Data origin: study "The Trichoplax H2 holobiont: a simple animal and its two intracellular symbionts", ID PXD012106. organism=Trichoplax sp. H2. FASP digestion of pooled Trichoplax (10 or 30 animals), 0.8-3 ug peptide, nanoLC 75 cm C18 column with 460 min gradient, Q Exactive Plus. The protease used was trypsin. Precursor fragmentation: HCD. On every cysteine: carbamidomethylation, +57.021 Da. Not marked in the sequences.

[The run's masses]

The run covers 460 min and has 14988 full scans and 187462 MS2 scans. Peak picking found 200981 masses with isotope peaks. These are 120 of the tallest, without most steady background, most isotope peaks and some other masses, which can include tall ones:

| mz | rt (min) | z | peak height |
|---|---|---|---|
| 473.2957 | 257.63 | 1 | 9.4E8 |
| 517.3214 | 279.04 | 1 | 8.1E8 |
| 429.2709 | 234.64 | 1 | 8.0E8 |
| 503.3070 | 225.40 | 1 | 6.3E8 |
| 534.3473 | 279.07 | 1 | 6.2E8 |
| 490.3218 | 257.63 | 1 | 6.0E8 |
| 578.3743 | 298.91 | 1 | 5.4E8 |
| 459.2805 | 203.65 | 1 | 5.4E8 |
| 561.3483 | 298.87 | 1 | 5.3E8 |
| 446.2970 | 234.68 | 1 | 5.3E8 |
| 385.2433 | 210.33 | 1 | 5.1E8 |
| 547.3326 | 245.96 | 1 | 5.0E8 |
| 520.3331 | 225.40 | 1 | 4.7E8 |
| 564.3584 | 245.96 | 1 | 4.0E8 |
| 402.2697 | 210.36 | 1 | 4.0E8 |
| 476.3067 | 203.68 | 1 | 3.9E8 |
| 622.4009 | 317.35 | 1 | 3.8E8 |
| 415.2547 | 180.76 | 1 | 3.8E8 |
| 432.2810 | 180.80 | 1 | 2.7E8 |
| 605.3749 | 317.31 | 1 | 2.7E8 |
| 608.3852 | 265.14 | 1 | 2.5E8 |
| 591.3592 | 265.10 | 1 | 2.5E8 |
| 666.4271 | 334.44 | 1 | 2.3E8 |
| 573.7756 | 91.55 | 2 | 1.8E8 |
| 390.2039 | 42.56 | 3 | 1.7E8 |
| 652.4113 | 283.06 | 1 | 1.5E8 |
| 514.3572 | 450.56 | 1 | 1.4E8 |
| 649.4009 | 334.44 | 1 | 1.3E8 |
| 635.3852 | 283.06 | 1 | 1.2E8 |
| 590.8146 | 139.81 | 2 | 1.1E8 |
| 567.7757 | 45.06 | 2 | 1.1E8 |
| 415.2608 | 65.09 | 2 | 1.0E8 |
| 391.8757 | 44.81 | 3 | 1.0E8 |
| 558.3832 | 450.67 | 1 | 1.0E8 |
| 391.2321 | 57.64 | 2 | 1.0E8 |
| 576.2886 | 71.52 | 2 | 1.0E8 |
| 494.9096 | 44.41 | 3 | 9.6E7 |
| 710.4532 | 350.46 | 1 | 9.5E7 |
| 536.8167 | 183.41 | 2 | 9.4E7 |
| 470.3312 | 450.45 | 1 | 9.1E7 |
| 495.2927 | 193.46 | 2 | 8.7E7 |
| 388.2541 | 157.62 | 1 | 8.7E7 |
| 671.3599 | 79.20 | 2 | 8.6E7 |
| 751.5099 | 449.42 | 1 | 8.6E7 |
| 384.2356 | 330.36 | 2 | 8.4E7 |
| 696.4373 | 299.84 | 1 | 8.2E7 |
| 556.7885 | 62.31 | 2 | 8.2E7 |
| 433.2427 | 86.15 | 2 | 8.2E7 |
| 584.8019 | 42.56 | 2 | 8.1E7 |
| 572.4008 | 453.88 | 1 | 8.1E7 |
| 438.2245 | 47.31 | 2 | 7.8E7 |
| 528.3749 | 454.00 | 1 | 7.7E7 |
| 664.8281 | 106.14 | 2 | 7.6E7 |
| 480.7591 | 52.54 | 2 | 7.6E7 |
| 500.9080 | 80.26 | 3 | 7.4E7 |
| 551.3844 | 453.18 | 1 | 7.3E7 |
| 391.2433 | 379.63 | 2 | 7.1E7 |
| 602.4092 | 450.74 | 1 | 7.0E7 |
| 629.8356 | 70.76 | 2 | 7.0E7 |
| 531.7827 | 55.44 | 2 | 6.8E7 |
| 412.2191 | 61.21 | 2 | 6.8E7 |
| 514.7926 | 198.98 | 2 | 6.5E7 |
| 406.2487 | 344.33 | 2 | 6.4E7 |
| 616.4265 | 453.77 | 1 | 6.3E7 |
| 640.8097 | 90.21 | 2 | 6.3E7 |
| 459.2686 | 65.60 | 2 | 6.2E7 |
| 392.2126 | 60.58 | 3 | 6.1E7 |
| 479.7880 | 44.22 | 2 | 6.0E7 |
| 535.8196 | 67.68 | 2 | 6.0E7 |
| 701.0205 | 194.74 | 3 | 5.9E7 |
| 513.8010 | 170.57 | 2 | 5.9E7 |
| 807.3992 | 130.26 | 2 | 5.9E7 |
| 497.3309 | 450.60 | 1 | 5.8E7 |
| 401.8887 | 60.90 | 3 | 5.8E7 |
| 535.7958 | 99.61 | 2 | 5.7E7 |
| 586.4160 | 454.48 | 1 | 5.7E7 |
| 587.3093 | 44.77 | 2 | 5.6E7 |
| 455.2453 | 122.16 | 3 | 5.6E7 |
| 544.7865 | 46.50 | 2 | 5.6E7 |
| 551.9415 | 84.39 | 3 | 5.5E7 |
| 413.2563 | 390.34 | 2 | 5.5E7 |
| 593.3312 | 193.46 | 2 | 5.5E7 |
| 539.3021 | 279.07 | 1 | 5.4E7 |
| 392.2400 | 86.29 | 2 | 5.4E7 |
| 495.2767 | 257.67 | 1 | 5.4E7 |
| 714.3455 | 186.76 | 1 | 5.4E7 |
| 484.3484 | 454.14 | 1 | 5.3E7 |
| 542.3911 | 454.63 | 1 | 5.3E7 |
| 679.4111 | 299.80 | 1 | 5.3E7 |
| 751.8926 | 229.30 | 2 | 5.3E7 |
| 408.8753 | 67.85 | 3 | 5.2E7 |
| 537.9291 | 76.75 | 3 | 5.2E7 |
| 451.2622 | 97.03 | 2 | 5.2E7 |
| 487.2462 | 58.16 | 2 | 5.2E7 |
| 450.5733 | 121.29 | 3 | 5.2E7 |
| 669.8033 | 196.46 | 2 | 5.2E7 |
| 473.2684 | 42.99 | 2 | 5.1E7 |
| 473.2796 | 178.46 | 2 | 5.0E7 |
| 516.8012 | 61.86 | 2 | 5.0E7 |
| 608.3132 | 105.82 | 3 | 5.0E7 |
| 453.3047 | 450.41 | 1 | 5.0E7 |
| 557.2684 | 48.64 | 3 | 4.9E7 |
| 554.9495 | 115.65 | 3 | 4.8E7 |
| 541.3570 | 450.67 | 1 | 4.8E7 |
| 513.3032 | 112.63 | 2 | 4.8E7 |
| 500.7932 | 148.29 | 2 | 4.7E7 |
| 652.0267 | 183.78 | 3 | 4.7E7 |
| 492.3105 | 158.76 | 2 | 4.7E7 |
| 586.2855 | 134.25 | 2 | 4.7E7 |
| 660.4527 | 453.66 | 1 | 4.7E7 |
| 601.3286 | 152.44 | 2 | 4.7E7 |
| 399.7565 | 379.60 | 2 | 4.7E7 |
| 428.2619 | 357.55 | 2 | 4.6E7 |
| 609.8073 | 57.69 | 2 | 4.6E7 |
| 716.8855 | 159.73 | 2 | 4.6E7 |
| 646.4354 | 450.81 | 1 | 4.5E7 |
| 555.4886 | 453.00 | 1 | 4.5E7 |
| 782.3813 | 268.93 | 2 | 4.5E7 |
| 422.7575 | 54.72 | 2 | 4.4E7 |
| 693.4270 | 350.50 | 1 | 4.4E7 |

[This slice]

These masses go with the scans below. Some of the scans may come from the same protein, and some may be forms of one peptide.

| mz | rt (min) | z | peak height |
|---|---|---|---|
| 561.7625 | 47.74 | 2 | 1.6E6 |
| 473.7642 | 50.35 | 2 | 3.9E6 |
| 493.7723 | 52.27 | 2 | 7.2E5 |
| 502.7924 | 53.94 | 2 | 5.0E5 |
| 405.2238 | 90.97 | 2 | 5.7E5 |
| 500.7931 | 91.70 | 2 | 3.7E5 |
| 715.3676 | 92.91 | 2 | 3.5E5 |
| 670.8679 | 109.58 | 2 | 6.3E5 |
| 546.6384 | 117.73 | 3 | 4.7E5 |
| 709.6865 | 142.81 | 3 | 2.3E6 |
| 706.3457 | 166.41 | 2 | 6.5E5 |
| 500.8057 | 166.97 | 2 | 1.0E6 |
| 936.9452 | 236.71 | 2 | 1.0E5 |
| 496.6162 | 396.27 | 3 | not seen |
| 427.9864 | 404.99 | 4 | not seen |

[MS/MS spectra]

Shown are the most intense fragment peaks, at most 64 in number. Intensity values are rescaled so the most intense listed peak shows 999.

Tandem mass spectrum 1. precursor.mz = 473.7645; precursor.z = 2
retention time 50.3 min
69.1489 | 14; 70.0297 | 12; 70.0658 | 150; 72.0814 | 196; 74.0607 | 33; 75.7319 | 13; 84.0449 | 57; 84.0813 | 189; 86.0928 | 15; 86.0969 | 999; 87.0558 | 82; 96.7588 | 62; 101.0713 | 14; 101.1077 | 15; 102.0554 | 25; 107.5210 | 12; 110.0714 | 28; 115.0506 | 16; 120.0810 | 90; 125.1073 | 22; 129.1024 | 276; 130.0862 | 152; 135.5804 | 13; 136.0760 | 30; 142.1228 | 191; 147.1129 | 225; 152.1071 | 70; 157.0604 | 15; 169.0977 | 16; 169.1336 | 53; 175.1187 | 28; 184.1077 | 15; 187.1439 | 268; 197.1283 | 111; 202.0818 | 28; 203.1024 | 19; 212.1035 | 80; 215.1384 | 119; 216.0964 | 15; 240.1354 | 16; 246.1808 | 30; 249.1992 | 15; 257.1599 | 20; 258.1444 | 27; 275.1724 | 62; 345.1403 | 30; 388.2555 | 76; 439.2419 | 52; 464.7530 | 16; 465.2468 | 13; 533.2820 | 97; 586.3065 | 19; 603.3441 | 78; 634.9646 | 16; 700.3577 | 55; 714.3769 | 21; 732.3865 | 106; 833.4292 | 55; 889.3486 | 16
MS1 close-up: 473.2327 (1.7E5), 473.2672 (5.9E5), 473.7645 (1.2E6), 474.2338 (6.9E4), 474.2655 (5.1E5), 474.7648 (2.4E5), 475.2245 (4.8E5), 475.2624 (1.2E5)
Assignment: LTESQLQK, probability 0.99
Peak annotations:
69.1489 | 14 "none"; 70.0297 | 12 "none"; 70.0658 | 150 "none"; 72.0814 | 196 "none"; 74.0607 | 33 "imm. T"; 75.7319 | 13 "none"; 84.0449 | 57 "imm. E-H2O"; 84.0813 | 189 "imm. K-NH3"; 86.0928 | 15 "none"; 86.0969 | 999 "imm. L/I"; 87.0558 | 82 "none"; 96.7588 | 62 "none"; 101.0713 | 14 "imm. Q"; 101.1077 | 15 "imm. K"; 102.0554 | 25 "imm. E"; 107.5210 | 12 "none"; 110.0714 | 28 "none"; 115.0506 | 16 "none"; 120.0810 | 90 "none"; 125.1073 | 22 "none"; 129.1024 | 276 "y1-H2O"; 130.0862 | 152 "y1-NH3"; 135.5804 | 13 "none"; 136.0760 | 30 "none"; 142.1228 | 191 "none"; 147.1129 | 225 "y1"; 152.1071 | 70 "none"; 157.0604 | 15 "none"; 169.0977 | 16 "none"; 169.1336 | 53 "none"; 175.1187 | 28 "none"; 184.1077 | 15 "none"; 187.1439 | 268 "a2"; 197.1283 | 111 "b2-H2O"; 202.0818 | 28 "none"; 203.1024 | 19 "none"; 212.1035 | 80 "none"; 215.1384 | 119 "b2"; 216.0964 | 15 "internal-SQ"; 240.1354 | 16 "none"; 246.1808 | 30 "none"; 249.1992 | 15 "none"; 257.1599 | 20 "y2-H2O"; 258.1444 | 27 "y2-NH3"; 275.1724 | 62 "y2"; 345.1403 | 30 "internal-ESQ"; 388.2555 | 76 "y3"; 439.2419 | 52 "none"; 464.7530 | 16 "prec-H2O++"; 465.2468 | 13 "prec-NH3++"; 533.2820 | 97 "none"; 586.3065 | 19 "none"; 603.3441 | 78 "y5"; 634.9646 | 16 "none"; 700.3577 | 55 "none"; 714.3769 | 21 "y6-H2O"; 732.3865 | 106 "y6"; 833.4292 | 55 "y7"; 889.3486 | 16 "none"

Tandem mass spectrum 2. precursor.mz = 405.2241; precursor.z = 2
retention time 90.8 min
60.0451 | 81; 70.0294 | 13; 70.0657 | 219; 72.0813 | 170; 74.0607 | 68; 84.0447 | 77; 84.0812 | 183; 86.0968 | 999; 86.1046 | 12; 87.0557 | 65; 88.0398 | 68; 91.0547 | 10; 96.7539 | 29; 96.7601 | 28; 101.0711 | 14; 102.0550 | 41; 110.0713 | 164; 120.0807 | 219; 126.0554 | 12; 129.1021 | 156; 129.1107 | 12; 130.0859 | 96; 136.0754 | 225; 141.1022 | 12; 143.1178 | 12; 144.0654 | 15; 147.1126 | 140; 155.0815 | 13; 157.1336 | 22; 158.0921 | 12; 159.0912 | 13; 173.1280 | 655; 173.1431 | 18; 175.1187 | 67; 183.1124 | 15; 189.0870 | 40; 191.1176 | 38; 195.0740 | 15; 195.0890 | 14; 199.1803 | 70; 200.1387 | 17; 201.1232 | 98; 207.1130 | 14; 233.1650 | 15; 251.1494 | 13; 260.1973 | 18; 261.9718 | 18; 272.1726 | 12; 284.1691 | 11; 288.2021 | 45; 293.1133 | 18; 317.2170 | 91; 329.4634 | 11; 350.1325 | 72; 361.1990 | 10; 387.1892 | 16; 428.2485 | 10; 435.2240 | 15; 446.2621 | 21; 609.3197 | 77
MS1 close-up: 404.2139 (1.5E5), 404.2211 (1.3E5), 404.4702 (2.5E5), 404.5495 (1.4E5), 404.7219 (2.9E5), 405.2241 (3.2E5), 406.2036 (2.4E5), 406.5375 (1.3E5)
Assignment: SLYEGLK, probability 0.98
Peak annotations:
60.0451 | 81 "a1"; 70.0294 | 13 "none"; 70.0657 | 219 "none"; 72.0813 | 170 "none"; 74.0607 | 68 "none"; 84.0447 | 77 "imm. E-H2O"; 84.0812 | 183 "imm. K-NH3"; 86.0968 | 999 "imm. L/I"; 86.1046 | 12 "none"; 87.0557 | 65 "none"; 88.0398 | 68 "none"; 91.0547 | 10 "none"; 96.7539 | 29 "none"; 96.7601 | 28 "none"; 101.0711 | 14 "none"; 102.0550 | 41 "imm. E"; 110.0713 | 164 "none"; 120.0807 | 219 "none"; 126.0554 | 12 "none"; 129.1021 | 156 "y1-H2O"; 129.1107 | 12 "none"; 130.0859 | 96 "y1-NH3"; 136.0754 | 225 "imm. Y"; 141.1022 | 12 "none"; 143.1178 | 12 "none"; 144.0654 | 15 "none"; 147.1126 | 140 "y1"; 155.0815 | 13 "none"; 157.1336 | 22 "none"; 158.0921 | 12 "none"; 159.0912 | 13 "none"; 173.1280 | 655 "a2"; 173.1431 | 18 "none"; 175.1187 | 67 "none"; 183.1124 | 15 "b2-H2O"; 189.0870 | 40 "none"; 191.1176 | 38 "none"; 195.0740 | 15 "none"; 195.0890 | 14 "none"; 199.1803 | 70 "none"; 200.1387 | 17 "none"; 201.1232 | 98 "b2"; 207.1130 | 14 "none"; 233.1650 | 15 "none"; 251.1494 | 13 "none"; 260.1973 | 18 "y2"; 261.9718 | 18 "none"; 272.1726 | 12 "none"; 284.1691 | 11 "none"; 288.2021 | 45 "none"; 293.1133 | 18 "internal-YE"; 317.2170 | 91 "y3"; 329.4634 | 11 "none"; 350.1325 | 72 "internal-YEG"; 361.1990 | 10 "none"; 387.1892 | 16 "none"; 428.2485 | 10 "y4-H2O"; 435.2240 | 15 "none"; 446.2621 | 21 "y4"; 609.3197 | 77 "y5"

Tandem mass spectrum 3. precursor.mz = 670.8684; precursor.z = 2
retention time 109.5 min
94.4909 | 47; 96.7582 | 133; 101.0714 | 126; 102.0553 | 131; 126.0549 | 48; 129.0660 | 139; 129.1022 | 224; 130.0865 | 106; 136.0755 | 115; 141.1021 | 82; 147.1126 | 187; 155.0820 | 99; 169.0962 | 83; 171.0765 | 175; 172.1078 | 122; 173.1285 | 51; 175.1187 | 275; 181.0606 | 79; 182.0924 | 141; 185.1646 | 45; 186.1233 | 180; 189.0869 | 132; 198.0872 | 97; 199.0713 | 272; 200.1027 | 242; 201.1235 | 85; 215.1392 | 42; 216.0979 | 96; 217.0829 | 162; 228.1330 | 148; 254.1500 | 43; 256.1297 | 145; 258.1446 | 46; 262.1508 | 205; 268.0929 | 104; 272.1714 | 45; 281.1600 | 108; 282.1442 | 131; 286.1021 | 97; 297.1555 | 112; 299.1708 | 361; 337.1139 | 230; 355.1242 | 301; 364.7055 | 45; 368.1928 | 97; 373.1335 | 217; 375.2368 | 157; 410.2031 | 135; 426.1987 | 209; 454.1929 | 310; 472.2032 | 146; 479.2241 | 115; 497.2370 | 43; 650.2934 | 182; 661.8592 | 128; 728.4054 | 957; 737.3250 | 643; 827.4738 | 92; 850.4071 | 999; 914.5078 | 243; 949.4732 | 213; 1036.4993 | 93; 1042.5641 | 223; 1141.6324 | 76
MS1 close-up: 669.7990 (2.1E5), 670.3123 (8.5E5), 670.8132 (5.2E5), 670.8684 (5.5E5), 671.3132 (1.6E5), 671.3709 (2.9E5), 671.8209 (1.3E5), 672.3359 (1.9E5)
Assignment: QAVQSVPGANLTR, probability 0.99
Peak annotations:
94.4909 | 47 "none"; 96.7582 | 133 "none"; 101.0714 | 126 "a1"; 102.0553 | 131 "none"; 126.0549 | 48 "none"; 129.0660 | 139 "none"; 129.1022 | 224 "none"; 130.0865 | 106 "none"; 136.0755 | 115 "none"; 141.1021 | 82 "none"; 147.1126 | 187 "none"; 155.0820 | 99 "none"; 169.0962 | 83 "none"; 171.0765 | 175 "none"; 172.1078 | 122 "a2"; 173.1285 | 51 "none"; 175.1187 | 275 "y1"; 181.0606 | 79 "none"; 182.0924 | 141 "b2-H2O"; 185.1646 | 45 "none"; 186.1233 | 180 "none"; 189.0869 | 132 "none"; 198.0872 | 97 "none"; 199.0713 | 272 "none"; 200.1027 | 242 "b2"; 201.1235 | 85 "none"; 215.1392 | 42 "none"; 216.0979 | 96 "none"; 217.0829 | 162 "none"; 228.1330 | 148 "none"; 254.1500 | 43 "internal-VPG"; 256.1297 | 145 "none"; 258.1446 | 46 "none"; 262.1508 | 205 "none"; 268.0929 | 104 "none"; 272.1714 | 45 "none"; 281.1600 | 108 "b3-H2O"; 282.1442 | 131 "b3-NH3"; 286.1021 | 97 "none"; 297.1555 | 112 "none"; 299.1708 | 361 "b3"; 337.1139 | 230 "none"; 355.1242 | 301 "none"; 364.7055 | 45 "y7++"; 368.1928 | 97 "none"; 373.1335 | 217 "none"; 375.2368 | 157 "none"; 410.2031 | 135 "b4-NH3"; 426.1987 | 209 "none"; 454.1929 | 310 "none"; 472.2032 | 146 "none"; 479.2241 | 115 "none"; 497.2370 | 43 "b5-NH3"; 650.2934 | 182 "none"; 661.8592 | 128 "prec-H2O++"; 728.4054 | 957 "y7"; 737.3250 | 643 "none"; 827.4738 | 92 "y8"; 850.4071 | 999 "none"; 914.5078 | 243 "y9"; 949.4732 | 213 "none"; 1036.4993 | 93 "none"; 1042.5641 | 223 "y10"; 1141.6324 | 76 "y11"
Looks chimeric with: ESSSVLSCDISR, 2+, precursor 670.31. Ions: 217.0829 b2; 262.1508 y2; 375.2368 y3; 650.2934 y5; 737.3250 y6; 850.4071 y7; 949.4732 y8

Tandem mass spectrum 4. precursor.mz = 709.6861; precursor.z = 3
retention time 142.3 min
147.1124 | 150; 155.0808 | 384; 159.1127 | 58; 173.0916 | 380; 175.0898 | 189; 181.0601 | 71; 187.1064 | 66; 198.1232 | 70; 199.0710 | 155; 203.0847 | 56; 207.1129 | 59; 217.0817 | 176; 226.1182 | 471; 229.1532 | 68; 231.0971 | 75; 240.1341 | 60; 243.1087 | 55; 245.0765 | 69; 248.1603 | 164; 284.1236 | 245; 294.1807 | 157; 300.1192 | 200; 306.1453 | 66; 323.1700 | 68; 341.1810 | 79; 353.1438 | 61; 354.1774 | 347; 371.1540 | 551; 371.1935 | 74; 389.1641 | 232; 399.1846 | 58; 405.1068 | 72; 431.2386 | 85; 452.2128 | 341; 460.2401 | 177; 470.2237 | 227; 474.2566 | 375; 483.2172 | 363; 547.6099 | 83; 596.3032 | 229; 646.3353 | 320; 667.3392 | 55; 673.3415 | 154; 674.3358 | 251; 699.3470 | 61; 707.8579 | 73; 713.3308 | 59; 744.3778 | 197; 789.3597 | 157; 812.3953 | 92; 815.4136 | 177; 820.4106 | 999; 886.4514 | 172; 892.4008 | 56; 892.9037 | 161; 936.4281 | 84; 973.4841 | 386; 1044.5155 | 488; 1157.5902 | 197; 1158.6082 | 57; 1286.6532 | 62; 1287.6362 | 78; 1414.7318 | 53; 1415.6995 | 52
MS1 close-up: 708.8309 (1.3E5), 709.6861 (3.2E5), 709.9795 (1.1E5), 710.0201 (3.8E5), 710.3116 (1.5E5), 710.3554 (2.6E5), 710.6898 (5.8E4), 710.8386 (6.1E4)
Assignment: ATESVPQQEIASAAANQHFK, probability 0.99
Peak annotations:
147.1124 | 150 "y1"; 155.0808 | 384 "b2-H2O"; 159.1127 | 58 "internal-SV-CO"; 173.0916 | 380 "b2"; 175.0898 | 189 "none"; 181.0601 | 71 "none"; 187.1064 | 66 "internal-SV"; 198.1232 | 70 "internal-PQ-CO"; 199.0710 | 155 "internal-ES-H2O"; 203.0847 | 56 "none"; 207.1129 | 59 "none"; 217.0817 | 176 "internal-ES"; 226.1182 | 471 "internal-PQ"; 229.1532 | 68 "none"; 231.0971 | 75 "internal-TE"; 240.1341 | 60 "none"; 243.1087 | 55 "internal-NQ"; 245.0765 | 69 "none"; 248.1603 | 164 "none"; 284.1236 | 245 "b3-H2O"; 294.1807 | 157 "y2"; 300.1192 | 200 "none"; 306.1453 | 66 "none"; 323.1700 | 68 "none"; 341.1810 | 79 "none"; 353.1438 | 61 "none"; 354.1774 | 347 "internal-PQQ"; 371.1540 | 551 "b4-H2O"; 371.1935 | 74 "internal-QEI"; 389.1641 | 232 "b4"; 399.1846 | 58 "none"; 405.1068 | 72 "none"; 431.2386 | 85 "y3"; 452.2128 | 341 "none"; 460.2401 | 177 "none"; 470.2237 | 227 "b5-H2O"; 474.2566 | 375 "none"; 483.2172 | 363 "internal-PQQE"; 547.6099 | 83 "none"; 596.3032 | 229 "internal-PQQEI"; 646.3353 | 320 "none"; 667.3392 | 55 "internal-PQQEIA"; 673.3415 | 154 "y5"; 674.3358 | 251 "none"; 699.3470 | 61 "y13-NH3++"; 707.8579 | 73 "y13++"; 713.3308 | 59 "none"; 744.3778 | 197 "y6"; 789.3597 | 157 "none"; 812.3953 | 92 "none"; 815.4136 | 177 "y7"; 820.4106 | 999 "y15++"; 886.4514 | 172 "y8"; 892.4008 | 56 "none"; 892.9037 | 161 "none"; 936.4281 | 84 "none"; 973.4841 | 386 "y9"; 1044.5155 | 488 "y10"; 1157.5902 | 197 "none"; 1158.6082 | 57 "none"; 1286.6532 | 62 "y12"; 1287.6362 | 78 "none"; 1414.7318 | 53 "none"; 1415.6995 | 52 "none"

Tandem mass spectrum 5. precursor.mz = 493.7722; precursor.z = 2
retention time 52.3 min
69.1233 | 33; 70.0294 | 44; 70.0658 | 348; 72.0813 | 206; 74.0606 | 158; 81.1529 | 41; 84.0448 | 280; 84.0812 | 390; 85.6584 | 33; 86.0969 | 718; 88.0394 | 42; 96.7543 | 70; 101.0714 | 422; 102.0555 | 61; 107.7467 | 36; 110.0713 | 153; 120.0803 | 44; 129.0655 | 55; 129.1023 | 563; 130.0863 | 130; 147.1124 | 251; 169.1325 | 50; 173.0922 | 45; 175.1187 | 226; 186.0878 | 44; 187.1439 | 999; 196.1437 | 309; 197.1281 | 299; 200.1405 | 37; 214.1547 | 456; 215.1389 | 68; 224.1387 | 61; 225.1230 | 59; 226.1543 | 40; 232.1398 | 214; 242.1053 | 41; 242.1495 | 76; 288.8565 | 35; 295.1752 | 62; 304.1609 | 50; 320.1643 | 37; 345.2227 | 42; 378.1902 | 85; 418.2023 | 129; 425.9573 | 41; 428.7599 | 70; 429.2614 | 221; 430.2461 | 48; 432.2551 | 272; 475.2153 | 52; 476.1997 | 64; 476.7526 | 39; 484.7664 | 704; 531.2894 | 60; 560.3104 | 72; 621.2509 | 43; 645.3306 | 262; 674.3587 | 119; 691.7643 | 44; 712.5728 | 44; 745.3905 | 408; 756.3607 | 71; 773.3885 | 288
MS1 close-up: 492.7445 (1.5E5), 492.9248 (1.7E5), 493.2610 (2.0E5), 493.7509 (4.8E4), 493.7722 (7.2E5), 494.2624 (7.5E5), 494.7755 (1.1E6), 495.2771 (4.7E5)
Assignment: QIANQSIGR, probability 0.99
Peak annotations:
69.1233 | 33 "none"; 70.0294 | 44 "none"; 70.0658 | 348 "none"; 72.0813 | 206 "none"; 74.0606 | 158 "none"; 81.1529 | 41 "none"; 84.0448 | 280 "imm. Q-NH3"; 84.0812 | 390 "none"; 85.6584 | 33 "none"; 86.0969 | 718 "imm. L/I"; 88.0394 | 42 "none"; 96.7543 | 70 "none"; 101.0714 | 422 "a1"; 102.0555 | 61 "none"; 107.7467 | 36 "none"; 110.0713 | 153 "none"; 120.0803 | 44 "none"; 129.0655 | 55 "none"; 129.1023 | 563 "none"; 130.0863 | 130 "none"; 147.1124 | 251 "none"; 169.1325 | 50 "none"; 173.0922 | 45 "none"; 175.1187 | 226 "y1"; 186.0878 | 44 "none"; 187.1439 | 999 "none"; 196.1437 | 309 "none"; 197.1281 | 299 "none"; 200.1405 | 37 "none"; 214.1547 | 456 "a2"; 215.1389 | 68 "none"; 224.1387 | 61 "b2-H2O"; 225.1230 | 59 "b2-NH3"; 226.1543 | 40 "none"; 232.1398 | 214 "y2"; 242.1053 | 41 "none"; 242.1495 | 76 "b2"; 288.8565 | 35 "none"; 295.1752 | 62 "b3-H2O"; 304.1609 | 50 "none"; 320.1643 | 37 "none"; 345.2227 | 42 "y3"; 378.1902 | 85 "none"; 418.2023 | 129 "none"; 425.9573 | 41 "none"; 428.7599 | 70 "none"; 429.2614 | 221 "none"; 430.2461 | 48 "none"; 432.2551 | 272 "y4"; 475.2153 | 52 "none"; 476.1997 | 64 "none"; 476.7526 | 39 "none"; 484.7664 | 704 "prec-H2O++"; 531.2894 | 60 "none"; 560.3104 | 72 "y5"; 621.2509 | 43 "none"; 645.3306 | 262 "none"; 674.3587 | 119 "y6"; 691.7643 | 44 "none"; 712.5728 | 44 "none"; 745.3905 | 408 "y7"; 756.3607 | 71 "none"; 773.3885 | 288 "none"
Looks chimeric with: TLQNINER, 2+, precursor 494.26. Ions: 215.1389 b2; 304.1609 y2; 418.2023 y3; 531.2894 y4; 645.3306 y5; 773.3885 y6

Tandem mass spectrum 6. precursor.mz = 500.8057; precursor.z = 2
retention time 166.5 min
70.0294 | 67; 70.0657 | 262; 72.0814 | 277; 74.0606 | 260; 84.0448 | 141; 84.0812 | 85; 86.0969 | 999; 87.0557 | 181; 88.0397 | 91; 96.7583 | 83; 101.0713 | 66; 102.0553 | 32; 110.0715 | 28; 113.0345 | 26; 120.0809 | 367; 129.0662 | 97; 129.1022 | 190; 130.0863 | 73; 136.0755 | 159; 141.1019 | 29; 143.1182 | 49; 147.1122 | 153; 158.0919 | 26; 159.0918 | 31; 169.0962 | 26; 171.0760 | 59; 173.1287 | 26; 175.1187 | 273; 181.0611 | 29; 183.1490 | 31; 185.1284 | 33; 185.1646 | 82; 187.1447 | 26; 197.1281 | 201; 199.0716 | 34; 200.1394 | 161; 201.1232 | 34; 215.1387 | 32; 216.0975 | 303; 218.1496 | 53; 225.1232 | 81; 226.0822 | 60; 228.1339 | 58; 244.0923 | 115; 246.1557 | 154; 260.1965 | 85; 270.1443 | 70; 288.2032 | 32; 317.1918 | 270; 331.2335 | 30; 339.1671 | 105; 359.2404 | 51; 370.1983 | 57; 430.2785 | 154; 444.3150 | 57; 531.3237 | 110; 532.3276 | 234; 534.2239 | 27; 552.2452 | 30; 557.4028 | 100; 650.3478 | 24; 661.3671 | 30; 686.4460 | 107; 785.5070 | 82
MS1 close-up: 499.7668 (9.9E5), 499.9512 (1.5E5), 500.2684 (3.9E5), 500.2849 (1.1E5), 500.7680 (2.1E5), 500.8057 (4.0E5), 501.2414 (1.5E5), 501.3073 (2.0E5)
Assignment: KEGELILAK, probability 0.85 / KGELIEALK, probability 0.05
The fragments do not clearly separate these candidates.
Peak annotations (first sequence):
70.0294 | 67 "none"; 70.0657 | 262 "none"; 72.0814 | 277 "none"; 74.0606 | 260 "none"; 84.0448 | 141 "imm. E-H2O"; 84.0812 | 85 "imm. K-NH3"; 86.0969 | 999 "imm. L/I"; 87.0557 | 181 "none"; 88.0397 | 91 "none"; 96.7583 | 83 "none"; 101.0713 | 66 "none"; 102.0553 | 32 "imm. E"; 110.0715 | 28 "none"; 113.0345 | 26 "none"; 120.0809 | 367 "none"; 129.0662 | 97 "none"; 129.1022 | 190 "y1-H2O"; 130.0863 | 73 "y1-NH3"; 136.0755 | 159 "none"; 141.1019 | 29 "none"; 143.1182 | 49 "none"; 147.1122 | 153 "y1"; 158.0919 | 26 "none"; 159.0918 | 31 "none"; 169.0962 | 26 "none"; 171.0760 | 59 "none"; 173.1287 | 26 "none"; 175.1187 | 273 "none"; 181.0611 | 29 "none"; 183.1490 | 31 "none"; 185.1284 | 33 "none"; 185.1646 | 82 "none"; 187.1447 | 26 "none"; 197.1281 | 201 "none"; 199.0716 | 34 "none"; 200.1394 | 161 "y2-H2O"; 201.1232 | 34 "y2-NH3"; 215.1387 | 32 "none"; 216.0975 | 303 "none"; 218.1496 | 53 "y2"; 225.1232 | 81 "none"; 226.0822 | 60 "none"; 228.1339 | 58 "none"; 244.0923 | 115 "none"; 246.1557 | 154 "none"; 260.1965 | 85 "none"; 270.1443 | 70 "b5-H2O++"; 288.2032 | 32 "none"; 317.1918 | 270 "none"; 331.2335 | 30 "y3"; 339.1671 | 105 "none"; 359.2404 | 51 "none"; 370.1983 | 57 "none"; 430.2785 | 154 "none"; 444.3150 | 57 "y4"; 531.3237 | 110 "none"; 532.3276 | 234 "none"; 534.2239 | 27 "none"; 552.2452 | 30 "none"; 557.4028 | 100 "y5"; 650.3478 | 24 "none"; 661.3671 | 30 "none"; 686.4460 | 107 "y6"; 785.5070 | 82 "none"

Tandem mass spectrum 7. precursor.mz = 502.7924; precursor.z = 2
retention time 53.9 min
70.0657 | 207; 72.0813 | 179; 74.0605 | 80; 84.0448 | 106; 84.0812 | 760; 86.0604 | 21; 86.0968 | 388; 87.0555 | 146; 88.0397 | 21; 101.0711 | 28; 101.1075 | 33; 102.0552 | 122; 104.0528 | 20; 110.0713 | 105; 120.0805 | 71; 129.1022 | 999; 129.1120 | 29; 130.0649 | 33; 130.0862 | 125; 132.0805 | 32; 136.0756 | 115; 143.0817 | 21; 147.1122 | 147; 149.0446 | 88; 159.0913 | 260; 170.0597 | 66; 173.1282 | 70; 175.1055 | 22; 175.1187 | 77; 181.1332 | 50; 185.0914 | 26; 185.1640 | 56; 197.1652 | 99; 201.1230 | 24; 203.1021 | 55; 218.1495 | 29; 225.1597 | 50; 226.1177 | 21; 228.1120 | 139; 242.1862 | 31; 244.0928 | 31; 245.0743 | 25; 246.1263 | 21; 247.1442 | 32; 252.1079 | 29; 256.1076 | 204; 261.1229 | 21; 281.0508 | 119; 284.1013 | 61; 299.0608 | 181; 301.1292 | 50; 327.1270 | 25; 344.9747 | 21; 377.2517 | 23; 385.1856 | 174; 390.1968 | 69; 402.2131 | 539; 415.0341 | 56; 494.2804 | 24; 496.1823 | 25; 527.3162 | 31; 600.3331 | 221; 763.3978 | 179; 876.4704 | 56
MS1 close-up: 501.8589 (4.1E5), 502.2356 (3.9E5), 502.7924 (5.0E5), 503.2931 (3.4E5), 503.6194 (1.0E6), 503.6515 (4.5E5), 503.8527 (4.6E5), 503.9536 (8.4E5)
Assignment: KIYPINEK, probability 0.98
Peak annotations:
70.0657 | 207 "imm. P"; 72.0813 | 179 "none"; 74.0605 | 80 "none"; 84.0448 | 106 "imm. E-H2O"; 84.0812 | 760 "imm. K-NH3"; 86.0604 | 21 "none"; 86.0968 | 388 "imm. L/I"; 87.0555 | 146 "imm. N"; 88.0397 | 21 "none"; 101.0711 | 28 "none"; 101.1075 | 33 "a1"; 102.0552 | 122 "imm. E"; 104.0528 | 20 "none"; 110.0713 | 105 "none"; 120.0805 | 71 "none"; 129.1022 | 999 "y1-H2O"; 129.1120 | 29 "none"; 130.0649 | 33 "none"; 130.0862 | 125 "y1-NH3"; 132.0805 | 32 "none"; 136.0756 | 115 "imm. Y"; 143.0817 | 21 "none"; 147.1122 | 147 "y1"; 149.0446 | 88 "none"; 159.0913 | 260 "none"; 170.0597 | 66 "none"; 173.1282 | 70 "none"; 175.1055 | 22 "none"; 175.1187 | 77 "none"; 181.1332 | 50 "none"; 185.0914 | 26 "none"; 185.1640 | 56 "none"; 197.1652 | 99 "none"; 201.1230 | 24 "none"; 203.1021 | 55 "none"; 218.1495 | 29 "none"; 225.1597 | 50 "b2-NH3"; 226.1177 | 21 "none"; 228.1120 | 139 "none"; 242.1862 | 31 "b2"; 244.0928 | 31 "none"; 245.0743 | 25 "none"; 246.1263 | 21 "none"; 247.1442 | 32 "none"; 252.1079 | 29 "none"; 256.1076 | 204 "none"; 261.1229 | 21 "none"; 281.0508 | 119 "none"; 284.1013 | 61 "none"; 299.0608 | 181 "none"; 301.1292 | 50 "none"; 327.1270 | 25 "none"; 344.9747 | 21 "none"; 377.2517 | 23 "a3"; 385.1856 | 174 "none"; 390.1968 | 69 "y3"; 402.2131 | 539 "none"; 415.0341 | 56 "none"; 494.2804 | 24 "prec-NH3++"; 496.1823 | 25 "none"; 527.3162 | 31 "none"; 600.3331 | 221 "y5"; 763.3978 | 179 "y6"; 876.4704 | 56 "y7"

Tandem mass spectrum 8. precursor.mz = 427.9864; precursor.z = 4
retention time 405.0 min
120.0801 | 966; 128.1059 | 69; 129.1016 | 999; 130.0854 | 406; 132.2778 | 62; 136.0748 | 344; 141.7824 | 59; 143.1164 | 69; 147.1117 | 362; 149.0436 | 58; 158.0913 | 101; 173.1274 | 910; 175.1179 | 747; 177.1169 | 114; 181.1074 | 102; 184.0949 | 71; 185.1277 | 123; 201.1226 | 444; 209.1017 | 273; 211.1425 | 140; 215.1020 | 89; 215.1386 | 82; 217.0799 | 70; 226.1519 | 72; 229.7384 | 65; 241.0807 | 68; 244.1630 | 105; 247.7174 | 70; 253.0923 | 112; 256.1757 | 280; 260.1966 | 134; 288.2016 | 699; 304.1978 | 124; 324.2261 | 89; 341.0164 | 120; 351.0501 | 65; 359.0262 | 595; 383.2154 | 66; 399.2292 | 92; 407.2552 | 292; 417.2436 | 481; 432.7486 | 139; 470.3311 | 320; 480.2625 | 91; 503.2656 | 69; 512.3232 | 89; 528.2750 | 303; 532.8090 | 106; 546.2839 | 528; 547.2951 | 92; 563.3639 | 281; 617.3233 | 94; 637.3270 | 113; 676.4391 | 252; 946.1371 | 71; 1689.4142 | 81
Assignment: SIAHDIKVDLAEEIR, probability 0.99
Peak annotations:
120.0801 | 966 "none"; 128.1059 | 69 "none"; 129.1016 | 999 "none"; 130.0854 | 406 "none"; 132.2778 | 62 "none"; 136.0748 | 344 "none"; 141.7824 | 59 "none"; 143.1164 | 69 "none"; 147.1117 | 362 "none"; 149.0436 | 58 "none"; 158.0913 | 101 "y1-NH3"; 173.1274 | 910 "a2"; 175.1179 | 747 "y1"; 177.1169 | 114 "none"; 181.1074 | 102 "none"; 184.0949 | 71 "none"; 185.1277 | 123 "none"; 201.1226 | 444 "b2"; 209.1017 | 273 "none"; 211.1425 | 140 "none"; 215.1020 | 89 "none"; 215.1386 | 82 "none"; 217.0799 | 70 "none"; 226.1519 | 72 "none"; 229.7384 | 65 "none"; 241.0807 | 68 "none"; 244.1630 | 105 "a3"; 247.7174 | 70 "none"; 253.0923 | 112 "none"; 256.1757 | 280 "none"; 260.1966 | 134 "none"; 288.2016 | 699 "y2"; 304.1978 | 124 "none"; 324.2261 | 89 "none"; 341.0164 | 120 "none"; 351.0501 | 65 "none"; 359.0262 | 595 "none"; 383.2154 | 66 "b7++"; 399.2292 | 92 "y3-H2O"; 407.2552 | 292 "none"; 417.2436 | 481 "y3"; 432.7486 | 139 "b8++"; 470.3311 | 320 "none"; 480.2625 | 91 "none"; 503.2656 | 69 "none"; 512.3232 | 89 "none"; 528.2750 | 303 "y4-H2O"; 532.8090 | 106 "none"; 546.2839 | 528 "y4"; 547.2951 | 92 "none"; 563.3639 | 281 "none"; 617.3233 | 94 "y5"; 637.3270 | 113 "b6"; 676.4391 | 252 "none"; 946.1371 | 71 "none"; 1689.4142 | 81 "none"

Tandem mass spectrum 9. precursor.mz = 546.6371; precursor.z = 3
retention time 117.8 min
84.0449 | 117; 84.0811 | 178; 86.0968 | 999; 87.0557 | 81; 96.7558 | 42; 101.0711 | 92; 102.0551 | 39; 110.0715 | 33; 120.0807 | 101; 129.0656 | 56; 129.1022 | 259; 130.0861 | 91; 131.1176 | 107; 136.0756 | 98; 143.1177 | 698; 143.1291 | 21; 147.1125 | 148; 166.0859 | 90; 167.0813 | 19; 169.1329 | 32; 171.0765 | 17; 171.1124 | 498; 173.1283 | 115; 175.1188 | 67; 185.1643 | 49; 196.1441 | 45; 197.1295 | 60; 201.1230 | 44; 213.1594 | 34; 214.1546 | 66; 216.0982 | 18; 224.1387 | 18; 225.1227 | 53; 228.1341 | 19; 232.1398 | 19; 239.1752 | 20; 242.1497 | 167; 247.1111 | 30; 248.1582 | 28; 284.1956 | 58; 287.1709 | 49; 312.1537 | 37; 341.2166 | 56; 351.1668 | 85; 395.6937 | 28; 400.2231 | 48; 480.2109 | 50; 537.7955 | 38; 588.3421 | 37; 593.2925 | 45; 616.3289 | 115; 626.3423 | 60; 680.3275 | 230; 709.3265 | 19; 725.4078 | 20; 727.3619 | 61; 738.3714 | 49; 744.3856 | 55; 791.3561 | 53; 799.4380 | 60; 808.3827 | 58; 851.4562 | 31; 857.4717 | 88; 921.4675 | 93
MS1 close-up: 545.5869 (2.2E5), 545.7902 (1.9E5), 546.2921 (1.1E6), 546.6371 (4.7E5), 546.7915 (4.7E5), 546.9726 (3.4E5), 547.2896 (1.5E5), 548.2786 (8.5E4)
Assignment: KVSPVDVNPNNSVIR, probability 0.90
Peak annotations:
84.0449 | 117 "none"; 84.0811 | 178 "imm. K-NH3"; 86.0968 | 999 "imm. L/I"; 87.0557 | 81 "imm. N"; 96.7558 | 42 "none"; 101.0711 | 92 "none"; 102.0551 | 39 "none"; 110.0715 | 33 "none"; 120.0807 | 101 "none"; 129.0656 | 56 "none"; 129.1022 | 259 "none"; 130.0861 | 91 "none"; 131.1176 | 107 "none"; 136.0756 | 98 "none"; 143.1177 | 698 "none"; 143.1291 | 21 "none"; 147.1125 | 148 "none"; 166.0859 | 90 "none"; 167.0813 | 19 "none"; 169.1329 | 32 "none"; 171.0765 | 17 "none"; 171.1124 | 498 "none"; 173.1283 | 115 "none"; 175.1188 | 67 "y1"; 185.1643 | 49 "none"; 196.1441 | 45 "none"; 197.1295 | 60 "none"; 201.1230 | 44 "none"; 213.1594 | 34 "none"; 214.1546 | 66 "none"; 216.0982 | 18 "none"; 224.1387 | 18 "none"; 225.1227 | 53 "none"; 228.1341 | 19 "none"; 232.1398 | 19 "none"; 239.1752 | 20 "none"; 242.1497 | 167 "none"; 247.1111 | 30 "none"; 248.1582 | 28 "none"; 284.1956 | 58 "none"; 287.1709 | 49 "none"; 312.1537 | 37 "internal-PVD"; 341.2166 | 56 "none"; 351.1668 | 85 "none"; 395.6937 | 28 "none"; 400.2231 | 48 "y7++"; 480.2109 | 50 "none"; 537.7955 | 38 "none"; 588.3421 | 37 "y5"; 593.2925 | 45 "none"; 616.3289 | 115 "none"; 626.3423 | 60 "b6"; 680.3275 | 230 "none"; 709.3265 | 19 "none"; 725.4078 | 20 "b7"; 727.3619 | 61 "none"; 738.3714 | 49 "none"; 744.3856 | 55 "none"; 791.3561 | 53 "none"; 799.4380 | 60 "y7"; 808.3827 | 58 "none"; 851.4562 | 31 "none"; 857.4717 | 88 "none"; 921.4675 | 93 "none"
Looks chimeric with: AVLQSLEGM(+15.99)K, 2+, precursor 546.29. Ions: 147.1125 y1; 171.1124 b2; 284.1956 b3; 351.1668 y3; 480.2109 y4; 593.2925 y5; 680.3275 y6; 808.3827 y7; 921.4675 y8

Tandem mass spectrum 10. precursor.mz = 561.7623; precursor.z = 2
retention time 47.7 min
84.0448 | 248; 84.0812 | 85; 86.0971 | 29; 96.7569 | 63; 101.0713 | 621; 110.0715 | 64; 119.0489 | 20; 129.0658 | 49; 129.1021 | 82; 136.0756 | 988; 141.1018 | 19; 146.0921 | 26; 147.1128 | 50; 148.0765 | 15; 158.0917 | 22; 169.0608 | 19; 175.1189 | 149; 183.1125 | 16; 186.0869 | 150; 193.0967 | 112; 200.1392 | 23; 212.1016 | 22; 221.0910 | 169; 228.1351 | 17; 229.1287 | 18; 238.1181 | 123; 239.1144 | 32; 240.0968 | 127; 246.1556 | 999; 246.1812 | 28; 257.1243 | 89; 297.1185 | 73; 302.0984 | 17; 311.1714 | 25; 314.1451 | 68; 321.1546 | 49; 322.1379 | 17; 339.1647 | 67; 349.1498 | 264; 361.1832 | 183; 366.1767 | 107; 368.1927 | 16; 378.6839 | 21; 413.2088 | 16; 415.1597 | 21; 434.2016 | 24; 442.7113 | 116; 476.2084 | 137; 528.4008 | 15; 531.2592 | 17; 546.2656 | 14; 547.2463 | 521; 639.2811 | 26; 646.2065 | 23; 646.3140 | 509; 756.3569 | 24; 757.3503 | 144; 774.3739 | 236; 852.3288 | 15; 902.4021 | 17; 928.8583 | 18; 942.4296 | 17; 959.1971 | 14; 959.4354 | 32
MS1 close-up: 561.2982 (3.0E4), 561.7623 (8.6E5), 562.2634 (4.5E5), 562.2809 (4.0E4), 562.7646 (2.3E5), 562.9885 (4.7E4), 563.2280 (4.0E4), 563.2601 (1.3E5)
Assignment: YGQQVADDAR, probability 0.99
Peak annotations:
84.0448 | 248 "imm. Q-NH3"; 84.0812 | 85 "none"; 86.0971 | 29 "none"; 96.7569 | 63 "none"; 101.0713 | 621 "imm. Q"; 110.0715 | 64 "none"; 119.0489 | 20 "none"; 129.0658 | 49 "none"; 129.1021 | 82 "none"; 136.0756 | 988 "imm. Y"; 141.1018 | 19 "none"; 146.0921 | 26 "none"; 147.1128 | 50 "none"; 148.0765 | 15 "none"; 158.0917 | 22 "y1-NH3"; 169.0608 | 19 "none"; 175.1189 | 149 "y1"; 183.1125 | 16 "none"; 186.0869 | 150 "internal-GQ"; 193.0967 | 112 "a2"; 200.1392 | 23 "internal-QV-CO"; 212.1016 | 22 "none"; 221.0910 | 169 "b2"; 228.1351 | 17 "internal-QV"; 229.1287 | 18 "y2-NH3"; 238.1181 | 123 "none"; 239.1144 | 32 "none"; 240.0968 | 127 "none"; 246.1556 | 999 "y2"; 246.1812 | 28 "none"; 257.1243 | 89 "internal-QQ"; 297.1185 | 73 "none"; 302.0984 | 17 "internal-ADD"; 311.1714 | 25 "none"; 314.1451 | 68 "internal-GQQ"; 321.1546 | 49 "a3"; 322.1379 | 17 "none"; 339.1647 | 67 "none"; 349.1498 | 264 "b3"; 361.1832 | 183 "y3"; 366.1767 | 107 "none"; 368.1927 | 16 "none"; 378.6839 | 21 "y7-H2O++"; 413.2088 | 16 "none"; 415.1597 | 21 "none"; 434.2016 | 24 "none"; 442.7113 | 116 "y8-H2O++"; 476.2084 | 137 "y4"; 528.4008 | 15 "none"; 531.2592 | 17 "none"; 546.2656 | 14 "none"; 547.2463 | 521 "y5"; 639.2811 | 26 "none"; 646.2065 | 23 "none"; 646.3140 | 509 "y6"; 756.3569 | 24 "y7-H2O"; 757.3503 | 144 "y7-NH3"; 774.3739 | 236 "y7"; 852.3288 | 15 "none"; 902.4021 | 17 "none"; 928.8583 | 18 "none"; 942.4296 | 17 "y9-NH3"; 959.1971 | 14 "none"; 959.4354 | 32 "none"

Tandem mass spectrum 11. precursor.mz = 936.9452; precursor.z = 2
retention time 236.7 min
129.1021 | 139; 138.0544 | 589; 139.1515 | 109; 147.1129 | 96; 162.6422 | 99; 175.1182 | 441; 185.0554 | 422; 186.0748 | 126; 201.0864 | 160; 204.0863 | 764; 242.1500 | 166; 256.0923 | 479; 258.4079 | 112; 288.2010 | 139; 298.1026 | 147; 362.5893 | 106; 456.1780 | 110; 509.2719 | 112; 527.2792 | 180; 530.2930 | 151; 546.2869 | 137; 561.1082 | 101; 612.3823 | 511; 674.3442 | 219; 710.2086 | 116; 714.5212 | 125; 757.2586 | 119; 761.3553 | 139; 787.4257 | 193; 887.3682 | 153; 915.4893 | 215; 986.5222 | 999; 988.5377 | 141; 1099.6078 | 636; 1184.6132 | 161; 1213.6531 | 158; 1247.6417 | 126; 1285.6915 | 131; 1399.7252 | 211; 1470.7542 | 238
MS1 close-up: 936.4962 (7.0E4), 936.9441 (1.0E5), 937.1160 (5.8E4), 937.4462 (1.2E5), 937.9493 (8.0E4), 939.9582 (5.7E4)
Assignment: DSAEADANIAQIQEELR, probability 0.90
Peak annotations:
129.1021 | 139 "none"; 138.0544 | 589 "none"; 139.1515 | 109 "none"; 147.1129 | 96 "none"; 162.6422 | 99 "none"; 175.1182 | 441 "y1"; 185.0554 | 422 "b2-H2O"; 186.0748 | 126 "none"; 201.0864 | 160 "internal-AE"; 204.0863 | 764 "none"; 242.1500 | 166 "internal-QI"; 256.0923 | 479 "b3-H2O"; 258.4079 | 112 "none"; 288.2010 | 139 "y2"; 298.1026 | 147 "none"; 362.5893 | 106 "none"; 456.1780 | 110 "b5-H2O"; 509.2719 | 112 "none"; 527.2792 | 180 "none"; 530.2930 | 151 "none"; 546.2869 | 137 "y4"; 561.1082 | 101 "none"; 612.3823 | 511 "none"; 674.3442 | 219 "y5"; 710.2086 | 116 "none"; 714.5212 | 125 "none"; 757.2586 | 119 "b8-NH3"; 761.3553 | 139 "none"; 787.4257 | 193 "y6"; 887.3682 | 153 "b9"; 915.4893 | 215 "y7"; 986.5222 | 999 "y8"; 988.5377 | 141 "none"; 1099.6078 | 636 "y9"; 1184.6132 | 161 "none"; 1213.6531 | 158 "y10"; 1247.6417 | 126 "none"; 1285.6915 | 131 "none"; 1399.7252 | 211 "y12"; 1470.7542 | 238 "y13"

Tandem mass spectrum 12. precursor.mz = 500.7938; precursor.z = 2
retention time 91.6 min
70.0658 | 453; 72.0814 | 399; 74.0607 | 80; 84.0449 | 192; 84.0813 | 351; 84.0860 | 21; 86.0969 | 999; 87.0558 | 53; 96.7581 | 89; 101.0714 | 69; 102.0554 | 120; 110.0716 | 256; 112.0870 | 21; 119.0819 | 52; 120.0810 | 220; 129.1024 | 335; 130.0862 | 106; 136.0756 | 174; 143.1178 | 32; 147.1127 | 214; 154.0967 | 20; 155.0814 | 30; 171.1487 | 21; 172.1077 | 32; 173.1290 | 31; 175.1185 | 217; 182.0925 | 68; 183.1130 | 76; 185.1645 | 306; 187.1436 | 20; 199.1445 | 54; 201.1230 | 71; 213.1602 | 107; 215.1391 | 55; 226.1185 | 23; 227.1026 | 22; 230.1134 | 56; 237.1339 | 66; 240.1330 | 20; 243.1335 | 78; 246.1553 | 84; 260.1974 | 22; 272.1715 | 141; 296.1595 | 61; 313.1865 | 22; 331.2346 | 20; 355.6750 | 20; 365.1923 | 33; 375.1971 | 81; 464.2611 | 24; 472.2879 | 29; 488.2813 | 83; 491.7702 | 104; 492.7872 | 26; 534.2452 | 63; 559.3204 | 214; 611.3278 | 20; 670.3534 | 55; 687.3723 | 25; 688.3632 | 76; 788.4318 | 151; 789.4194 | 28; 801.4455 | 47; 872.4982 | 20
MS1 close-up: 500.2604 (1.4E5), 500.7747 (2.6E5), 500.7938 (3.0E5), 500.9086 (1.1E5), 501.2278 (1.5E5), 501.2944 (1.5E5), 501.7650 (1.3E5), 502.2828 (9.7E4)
Assignment: LVTQALAER, probability 0.99
Peak annotations:
70.0658 | 453 "none"; 72.0814 | 399 "imm. V"; 74.0607 | 80 "imm. T"; 84.0449 | 192 "imm. E-H2O"; 84.0813 | 351 "none"; 84.0860 | 21 "none"; 86.0969 | 999 "imm. L/I"; 87.0558 | 53 "none"; 96.7581 | 89 "none"; 101.0714 | 69 "imm. Q"; 102.0554 | 120 "imm. E"; 110.0716 | 256 "none"; 112.0870 | 21 "imm. R-NH3"; 119.0819 | 52 "none"; 120.0810 | 220 "none"; 129.1024 | 335 "none"; 130.0862 | 106 "none"; 136.0756 | 174 "none"; 143.1178 | 32 "none"; 147.1127 | 214 "none"; 154.0967 | 20 "none"; 155.0814 | 30 "none"; 171.1487 | 21 "none"; 172.1077 | 32 "none"; 173.1290 | 31 "none"; 175.1185 | 217 "y1"; 182.0925 | 68 "none"; 183.1130 | 76 "none"; 185.1645 | 306 "a2"; 187.1436 | 20 "none"; 199.1445 | 54 "none"; 201.1230 | 71 "none"; 213.1602 | 107 "b2"; 215.1391 | 55 "none"; 226.1185 | 23 "none"; 227.1026 | 22 "none"; 230.1134 | 56 "none"; 237.1339 | 66 "none"; 240.1330 | 20 "none"; 243.1335 | 78 "none"; 246.1553 | 84 "none"; 260.1974 | 22 "none"; 272.1715 | 141 "none"; 296.1595 | 61 "none"; 313.1865 | 22 "internal-QAL"; 331.2346 | 20 "none"; 355.6750 | 20 "none"; 365.1923 | 33 "none"; 375.1971 | 81 "y3"; 464.2611 | 24 "none"; 472.2879 | 29 "none"; 488.2813 | 83 "y4"; 491.7702 | 104 "none"; 492.7872 | 26 "none"; 534.2452 | 63 "none"; 559.3204 | 214 "y5"; 611.3278 | 20 "none"; 670.3534 | 55 "y6-NH3"; 687.3723 | 25 "y6"; 688.3632 | 76 "none"; 788.4318 | 151 "y7"; 789.4194 | 28 "none"; 801.4455 | 47 "none"; 872.4982 | 20 "none"

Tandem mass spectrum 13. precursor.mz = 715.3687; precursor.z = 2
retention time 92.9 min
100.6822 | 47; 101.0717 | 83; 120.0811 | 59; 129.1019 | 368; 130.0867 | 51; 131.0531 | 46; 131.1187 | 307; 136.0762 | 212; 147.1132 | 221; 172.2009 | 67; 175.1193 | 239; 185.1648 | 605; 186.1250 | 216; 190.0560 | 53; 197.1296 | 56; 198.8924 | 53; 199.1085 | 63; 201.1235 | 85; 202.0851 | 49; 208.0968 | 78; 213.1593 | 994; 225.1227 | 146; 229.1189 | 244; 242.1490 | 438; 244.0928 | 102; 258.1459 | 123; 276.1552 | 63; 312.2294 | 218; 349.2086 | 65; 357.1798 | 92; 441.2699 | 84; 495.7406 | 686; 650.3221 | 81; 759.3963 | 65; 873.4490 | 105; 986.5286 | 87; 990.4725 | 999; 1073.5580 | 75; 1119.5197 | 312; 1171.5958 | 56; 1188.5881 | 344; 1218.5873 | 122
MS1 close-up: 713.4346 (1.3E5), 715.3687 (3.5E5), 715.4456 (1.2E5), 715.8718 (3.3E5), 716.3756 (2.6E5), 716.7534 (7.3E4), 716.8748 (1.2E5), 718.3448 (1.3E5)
Assignment: IQDSLNNQLQEK, probability 0.99
Peak annotations:
100.6822 | 47 "none"; 101.0717 | 83 "imm. Q"; 120.0811 | 59 "none"; 129.1019 | 368 "y1-H2O"; 130.0867 | 51 "y1-NH3"; 131.0531 | 46 "none"; 131.1187 | 307 "none"; 136.0762 | 212 "none"; 147.1132 | 221 "y1"; 172.2009 | 67 "none"; 175.1193 | 239 "none"; 185.1648 | 605 "none"; 186.1250 | 216 "none"; 190.0560 | 53 "none"; 197.1296 | 56 "none"; 198.8924 | 53 "none"; 199.1085 | 63 "none"; 201.1235 | 85 "none"; 202.0851 | 49 "none"; 208.0968 | 78 "none"; 213.1593 | 994 "none"; 225.1227 | 146 "b2-NH3"; 229.1189 | 244 "none"; 242.1490 | 438 "b2"; 244.0928 | 102 "none"; 258.1459 | 123 "y2-H2O"; 276.1552 | 63 "y2"; 312.2294 | 218 "none"; 349.2086 | 65 "none"; 357.1798 | 92 "b3"; 441.2699 | 84 "none"; 495.7406 | 686 "none"; 650.3221 | 81 "y11-NH3++"; 759.3963 | 65 "y6"; 873.4490 | 105 "y7"; 986.5286 | 87 "y8"; 990.4725 | 999 "none"; 1073.5580 | 75 "y9"; 1119.5197 | 312 "none"; 1171.5958 | 56 "none"; 1188.5881 | 344 "y10"; 1218.5873 | 122 "none"

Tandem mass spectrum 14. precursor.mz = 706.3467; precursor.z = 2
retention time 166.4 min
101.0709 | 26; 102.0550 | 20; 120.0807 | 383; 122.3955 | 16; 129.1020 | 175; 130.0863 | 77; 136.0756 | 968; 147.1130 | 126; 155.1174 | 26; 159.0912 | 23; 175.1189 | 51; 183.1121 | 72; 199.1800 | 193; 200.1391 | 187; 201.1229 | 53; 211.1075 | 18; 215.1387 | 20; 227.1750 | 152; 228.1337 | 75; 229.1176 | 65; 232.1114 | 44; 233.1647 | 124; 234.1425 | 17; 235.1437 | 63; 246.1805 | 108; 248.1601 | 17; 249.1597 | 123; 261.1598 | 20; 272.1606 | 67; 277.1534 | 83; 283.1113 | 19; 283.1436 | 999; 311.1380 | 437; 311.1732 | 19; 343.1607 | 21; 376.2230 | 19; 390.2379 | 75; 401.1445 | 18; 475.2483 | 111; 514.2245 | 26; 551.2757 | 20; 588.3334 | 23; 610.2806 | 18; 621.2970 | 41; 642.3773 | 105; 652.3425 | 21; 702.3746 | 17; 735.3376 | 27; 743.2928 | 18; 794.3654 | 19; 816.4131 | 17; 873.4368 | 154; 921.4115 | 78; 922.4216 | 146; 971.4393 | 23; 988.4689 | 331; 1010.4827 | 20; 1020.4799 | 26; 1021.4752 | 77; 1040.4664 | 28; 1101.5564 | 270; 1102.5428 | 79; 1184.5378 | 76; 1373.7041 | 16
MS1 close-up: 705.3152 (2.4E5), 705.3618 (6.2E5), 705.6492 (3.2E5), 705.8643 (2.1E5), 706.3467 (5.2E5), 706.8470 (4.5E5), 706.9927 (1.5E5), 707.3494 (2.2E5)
Assignment: YFIDGNNINDVK, probability 0.99
Peak annotations:
101.0709 | 26 "none"; 102.0550 | 20 "none"; 120.0807 | 383 "imm. F"; 122.3955 | 16 "none"; 129.1020 | 175 "y1-H2O"; 130.0863 | 77 "y1-NH3"; 136.0756 | 968 "imm. Y"; 147.1130 | 126 "y1"; 155.1174 | 26 "none"; 159.0912 | 23 "none"; 175.1189 | 51 "none"; 183.1121 | 72 "none"; 199.1800 | 193 "none"; 200.1391 | 187 "internal-NI-CO"; 201.1229 | 53 "internal-ID-CO"; 211.1075 | 18 "none"; 215.1387 | 20 "none"; 227.1750 | 152 "none"; 228.1337 | 75 "internal-NI"; 229.1176 | 65 "internal-ID"; 232.1114 | 44 "none"; 233.1647 | 124 "internal-FI-CO"; 234.1425 | 17 "none"; 235.1437 | 63 "none"; 246.1805 | 108 "y2"; 248.1601 | 17 "none"; 249.1597 | 123 "none"; 261.1598 | 20 "internal-FI"; 272.1606 | 67 "none"; 277.1534 | 83 "none"; 283.1113 | 19 "none"; 283.1436 | 999 "a2"; 311.1380 | 437 "b2"; 311.1732 | 19 "none"; 343.1607 | 21 "internal-IND"; 376.2230 | 19 "none"; 390.2379 | 75 "none"; 401.1445 | 18 "none"; 475.2483 | 111 "y4"; 514.2245 | 26 "none"; 551.2757 | 20 "y10++"; 588.3334 | 23 "y5"; 610.2806 | 18 "none"; 621.2970 | 41 "none"; 642.3773 | 105 "none"; 652.3425 | 21 "none"; 702.3746 | 17 "y6"; 735.3376 | 27 "none"; 743.2928 | 18 "none"; 794.3654 | 19 "none"; 816.4131 | 17 "y7"; 873.4368 | 154 "y8"; 921.4115 | 78 "none"; 922.4216 | 146 "none"; 971.4393 | 23 "y9-NH3"; 988.4689 | 331 "y9"; 1010.4827 | 20 "none"; 1020.4799 | 26 "none"; 1021.4752 | 77 "none"; 1040.4664 | 28 "none"; 1101.5564 | 270 "y10"; 1102.5428 | 79 "none"; 1184.5378 | 76 "none"; 1373.7041 | 16 "none"
Looks chimeric with: ILYVWNGSQSSR, 2+, precursor 705.36. Ions: 175.1189 y1; 227.1750 b2; 390.2379 b3; 621.2970 y6; 735.3376 y7; 921.4115 y8; 1020.4799 y9

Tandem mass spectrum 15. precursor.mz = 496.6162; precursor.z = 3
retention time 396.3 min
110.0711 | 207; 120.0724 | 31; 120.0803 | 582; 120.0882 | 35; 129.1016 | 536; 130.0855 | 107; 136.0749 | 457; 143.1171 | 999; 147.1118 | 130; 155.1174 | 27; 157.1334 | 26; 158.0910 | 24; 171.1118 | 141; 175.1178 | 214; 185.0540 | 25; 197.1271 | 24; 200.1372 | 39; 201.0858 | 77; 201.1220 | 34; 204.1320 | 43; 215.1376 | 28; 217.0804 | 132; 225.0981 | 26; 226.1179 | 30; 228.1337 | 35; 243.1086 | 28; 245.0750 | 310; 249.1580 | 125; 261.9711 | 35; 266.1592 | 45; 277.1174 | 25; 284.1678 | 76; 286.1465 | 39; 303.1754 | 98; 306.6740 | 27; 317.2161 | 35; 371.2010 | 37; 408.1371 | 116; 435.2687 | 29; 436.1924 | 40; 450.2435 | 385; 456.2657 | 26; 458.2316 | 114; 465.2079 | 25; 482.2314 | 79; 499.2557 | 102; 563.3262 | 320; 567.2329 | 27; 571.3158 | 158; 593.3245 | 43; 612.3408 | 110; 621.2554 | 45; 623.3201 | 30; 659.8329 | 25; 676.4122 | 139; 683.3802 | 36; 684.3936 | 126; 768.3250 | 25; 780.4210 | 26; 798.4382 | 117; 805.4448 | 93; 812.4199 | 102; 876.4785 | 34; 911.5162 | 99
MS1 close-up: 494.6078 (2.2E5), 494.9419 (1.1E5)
Assignment: KQNQLAELLFQR, probability 0.99
Peak annotations:
110.0711 | 207 "none"; 120.0724 | 31 "none"; 120.0803 | 582 "b2-H2O++"; 120.0882 | 35 "none"; 129.1016 | 536 "none"; 130.0855 | 107 "none"; 136.0749 | 457 "none"; 143.1171 | 999 "none"; 147.1118 | 130 "none"; 155.1174 | 27 "none"; 157.1334 | 26 "none"; 158.0910 | 24 "y1-NH3"; 171.1118 | 141 "none"; 175.1178 | 214 "y1"; 185.0540 | 25 "none"; 197.1271 | 24 "none"; 200.1372 | 39 "none"; 201.0858 | 77 "none"; 201.1220 | 34 "none"; 204.1320 | 43 "none"; 215.1376 | 28 "none"; 217.0804 | 132 "none"; 225.0981 | 26 "none"; 226.1179 | 30 "none"; 228.1337 | 35 "none"; 243.1086 | 28 "none"; 245.0750 | 310 "none"; 249.1580 | 125 "none"; 261.9711 | 35 "none"; 266.1592 | 45 "none"; 277.1174 | 25 "none"; 284.1678 | 76 "none"; 286.1465 | 39 "y2-NH3"; 303.1754 | 98 "y2"; 306.6740 | 27 "b5++"; 317.2161 | 35 "none"; 371.2010 | 37 "b3"; 408.1371 | 116 "none"; 435.2687 | 29 "none"; 436.1924 | 40 "none"; 450.2435 | 385 "y3"; 456.2657 | 26 "none"; 458.2316 | 114 "none"; 465.2079 | 25 "none"; 482.2314 | 79 "b4-NH3"; 499.2557 | 102 "b4"; 563.3262 | 320 "y4"; 567.2329 | 27 "none"; 571.3158 | 158 "none"; 593.3245 | 43 "b10++"; 612.3408 | 110 "b5"; 621.2554 | 45 "none"; 623.3201 | 30 "none"; 659.8329 | 25 "none"; 676.4122 | 139 "y5"; 683.3802 | 36 "b6"; 684.3936 | 126 "none"; 768.3250 | 25 "none"; 780.4210 | 26 "none"; 798.4382 | 117 "none"; 805.4448 | 93 "y6"; 812.4199 | 102 "b7"; 876.4785 | 34 "y7"; 911.5162 | 99 "none"

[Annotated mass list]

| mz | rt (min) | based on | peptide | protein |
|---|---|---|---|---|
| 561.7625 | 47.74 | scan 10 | YGQQVADDAR | DSBA-like thioredoxin domain-containing protein (B3SBG0) |
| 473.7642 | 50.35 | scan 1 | LTESQLQK | GrpE protein homolog (B3RNA7) |
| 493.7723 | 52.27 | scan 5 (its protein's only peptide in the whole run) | QIANQSIGR | Rho-GAP domain-containing protein (B3RMW8) (rests on one peptide) |
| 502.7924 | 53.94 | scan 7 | KIYPINEK | GrpE protein homolog (B3RNA7) |
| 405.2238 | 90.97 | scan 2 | SLYEGLK | GrpE protein homolog (B3RNA7) |
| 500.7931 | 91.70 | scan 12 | LVTQALAER | Armadillo repeat-containing protein 6 (B3RSW5) |
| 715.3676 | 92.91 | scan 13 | IQDSLNNQLQEK | Armadillo repeat-containing protein 6 (B3RSW5) |
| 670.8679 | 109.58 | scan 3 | QAVQSVPGANLTR | TMC domain-containing protein (B3RQ24) |
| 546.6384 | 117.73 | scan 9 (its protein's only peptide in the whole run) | KVSPVDVNPNNSVIR | Uncharacterized protein (B3RKY7) (rests on one peptide) |
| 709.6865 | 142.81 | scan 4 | ATESVPQQEIASAAANQHFK | GrpE protein homolog (B3RNA7) |
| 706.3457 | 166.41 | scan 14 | YFIDGNNINDVK | DSBA-like thioredoxin domain-containing protein (B3SBG0) |
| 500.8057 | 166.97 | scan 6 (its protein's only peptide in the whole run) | KEGELILAK | Uncharacterized protein (B3RS06) (rests on one peptide) |
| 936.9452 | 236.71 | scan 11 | DSAEADANIAQIQEELR | GrpE protein homolog (B3RNA7) |
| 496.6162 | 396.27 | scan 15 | KQNQLAELLFQR | DSBA-like thioredoxin domain-containing protein (B3SBG0) |
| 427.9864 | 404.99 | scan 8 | SIAHDIKVDLAEEIR | TMC domain-containing protein (B3RQ24) |

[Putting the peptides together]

- Scans 1, 2, 4, 7 and 11: 5 peptides of GrpE protein homolog (TRIADDRAFT_21754, B3RNA7, Trichoplax adhaerens). These scans cover residues 28-44, 93-127 and 136-143 of its 191 residues.
- Scans 3 and 8: 2 peptides of TMC domain-containing protein (TRIADDRAFT_53750, B3RQ24, Trichoplax adhaerens). These scans cover residues 73-85 and 383-397 of its 746 residues.
- Scans 10, 14 and 15: 3 peptides of DSBA-like thioredoxin domain-containing protein (TRIADDRAFT_61605, B3SBG0, Trichoplax adhaerens). These scans cover residues 69-78 and 119-142 of its 225 residues.
- Scans 12 and 13: 2 peptides of Armadillo repeat-containing protein 6 (TRIADDRAFT_54752, B3RSW5, Trichoplax adhaerens). These scans cover residues 75-86 and 301-309 of its 471 residues.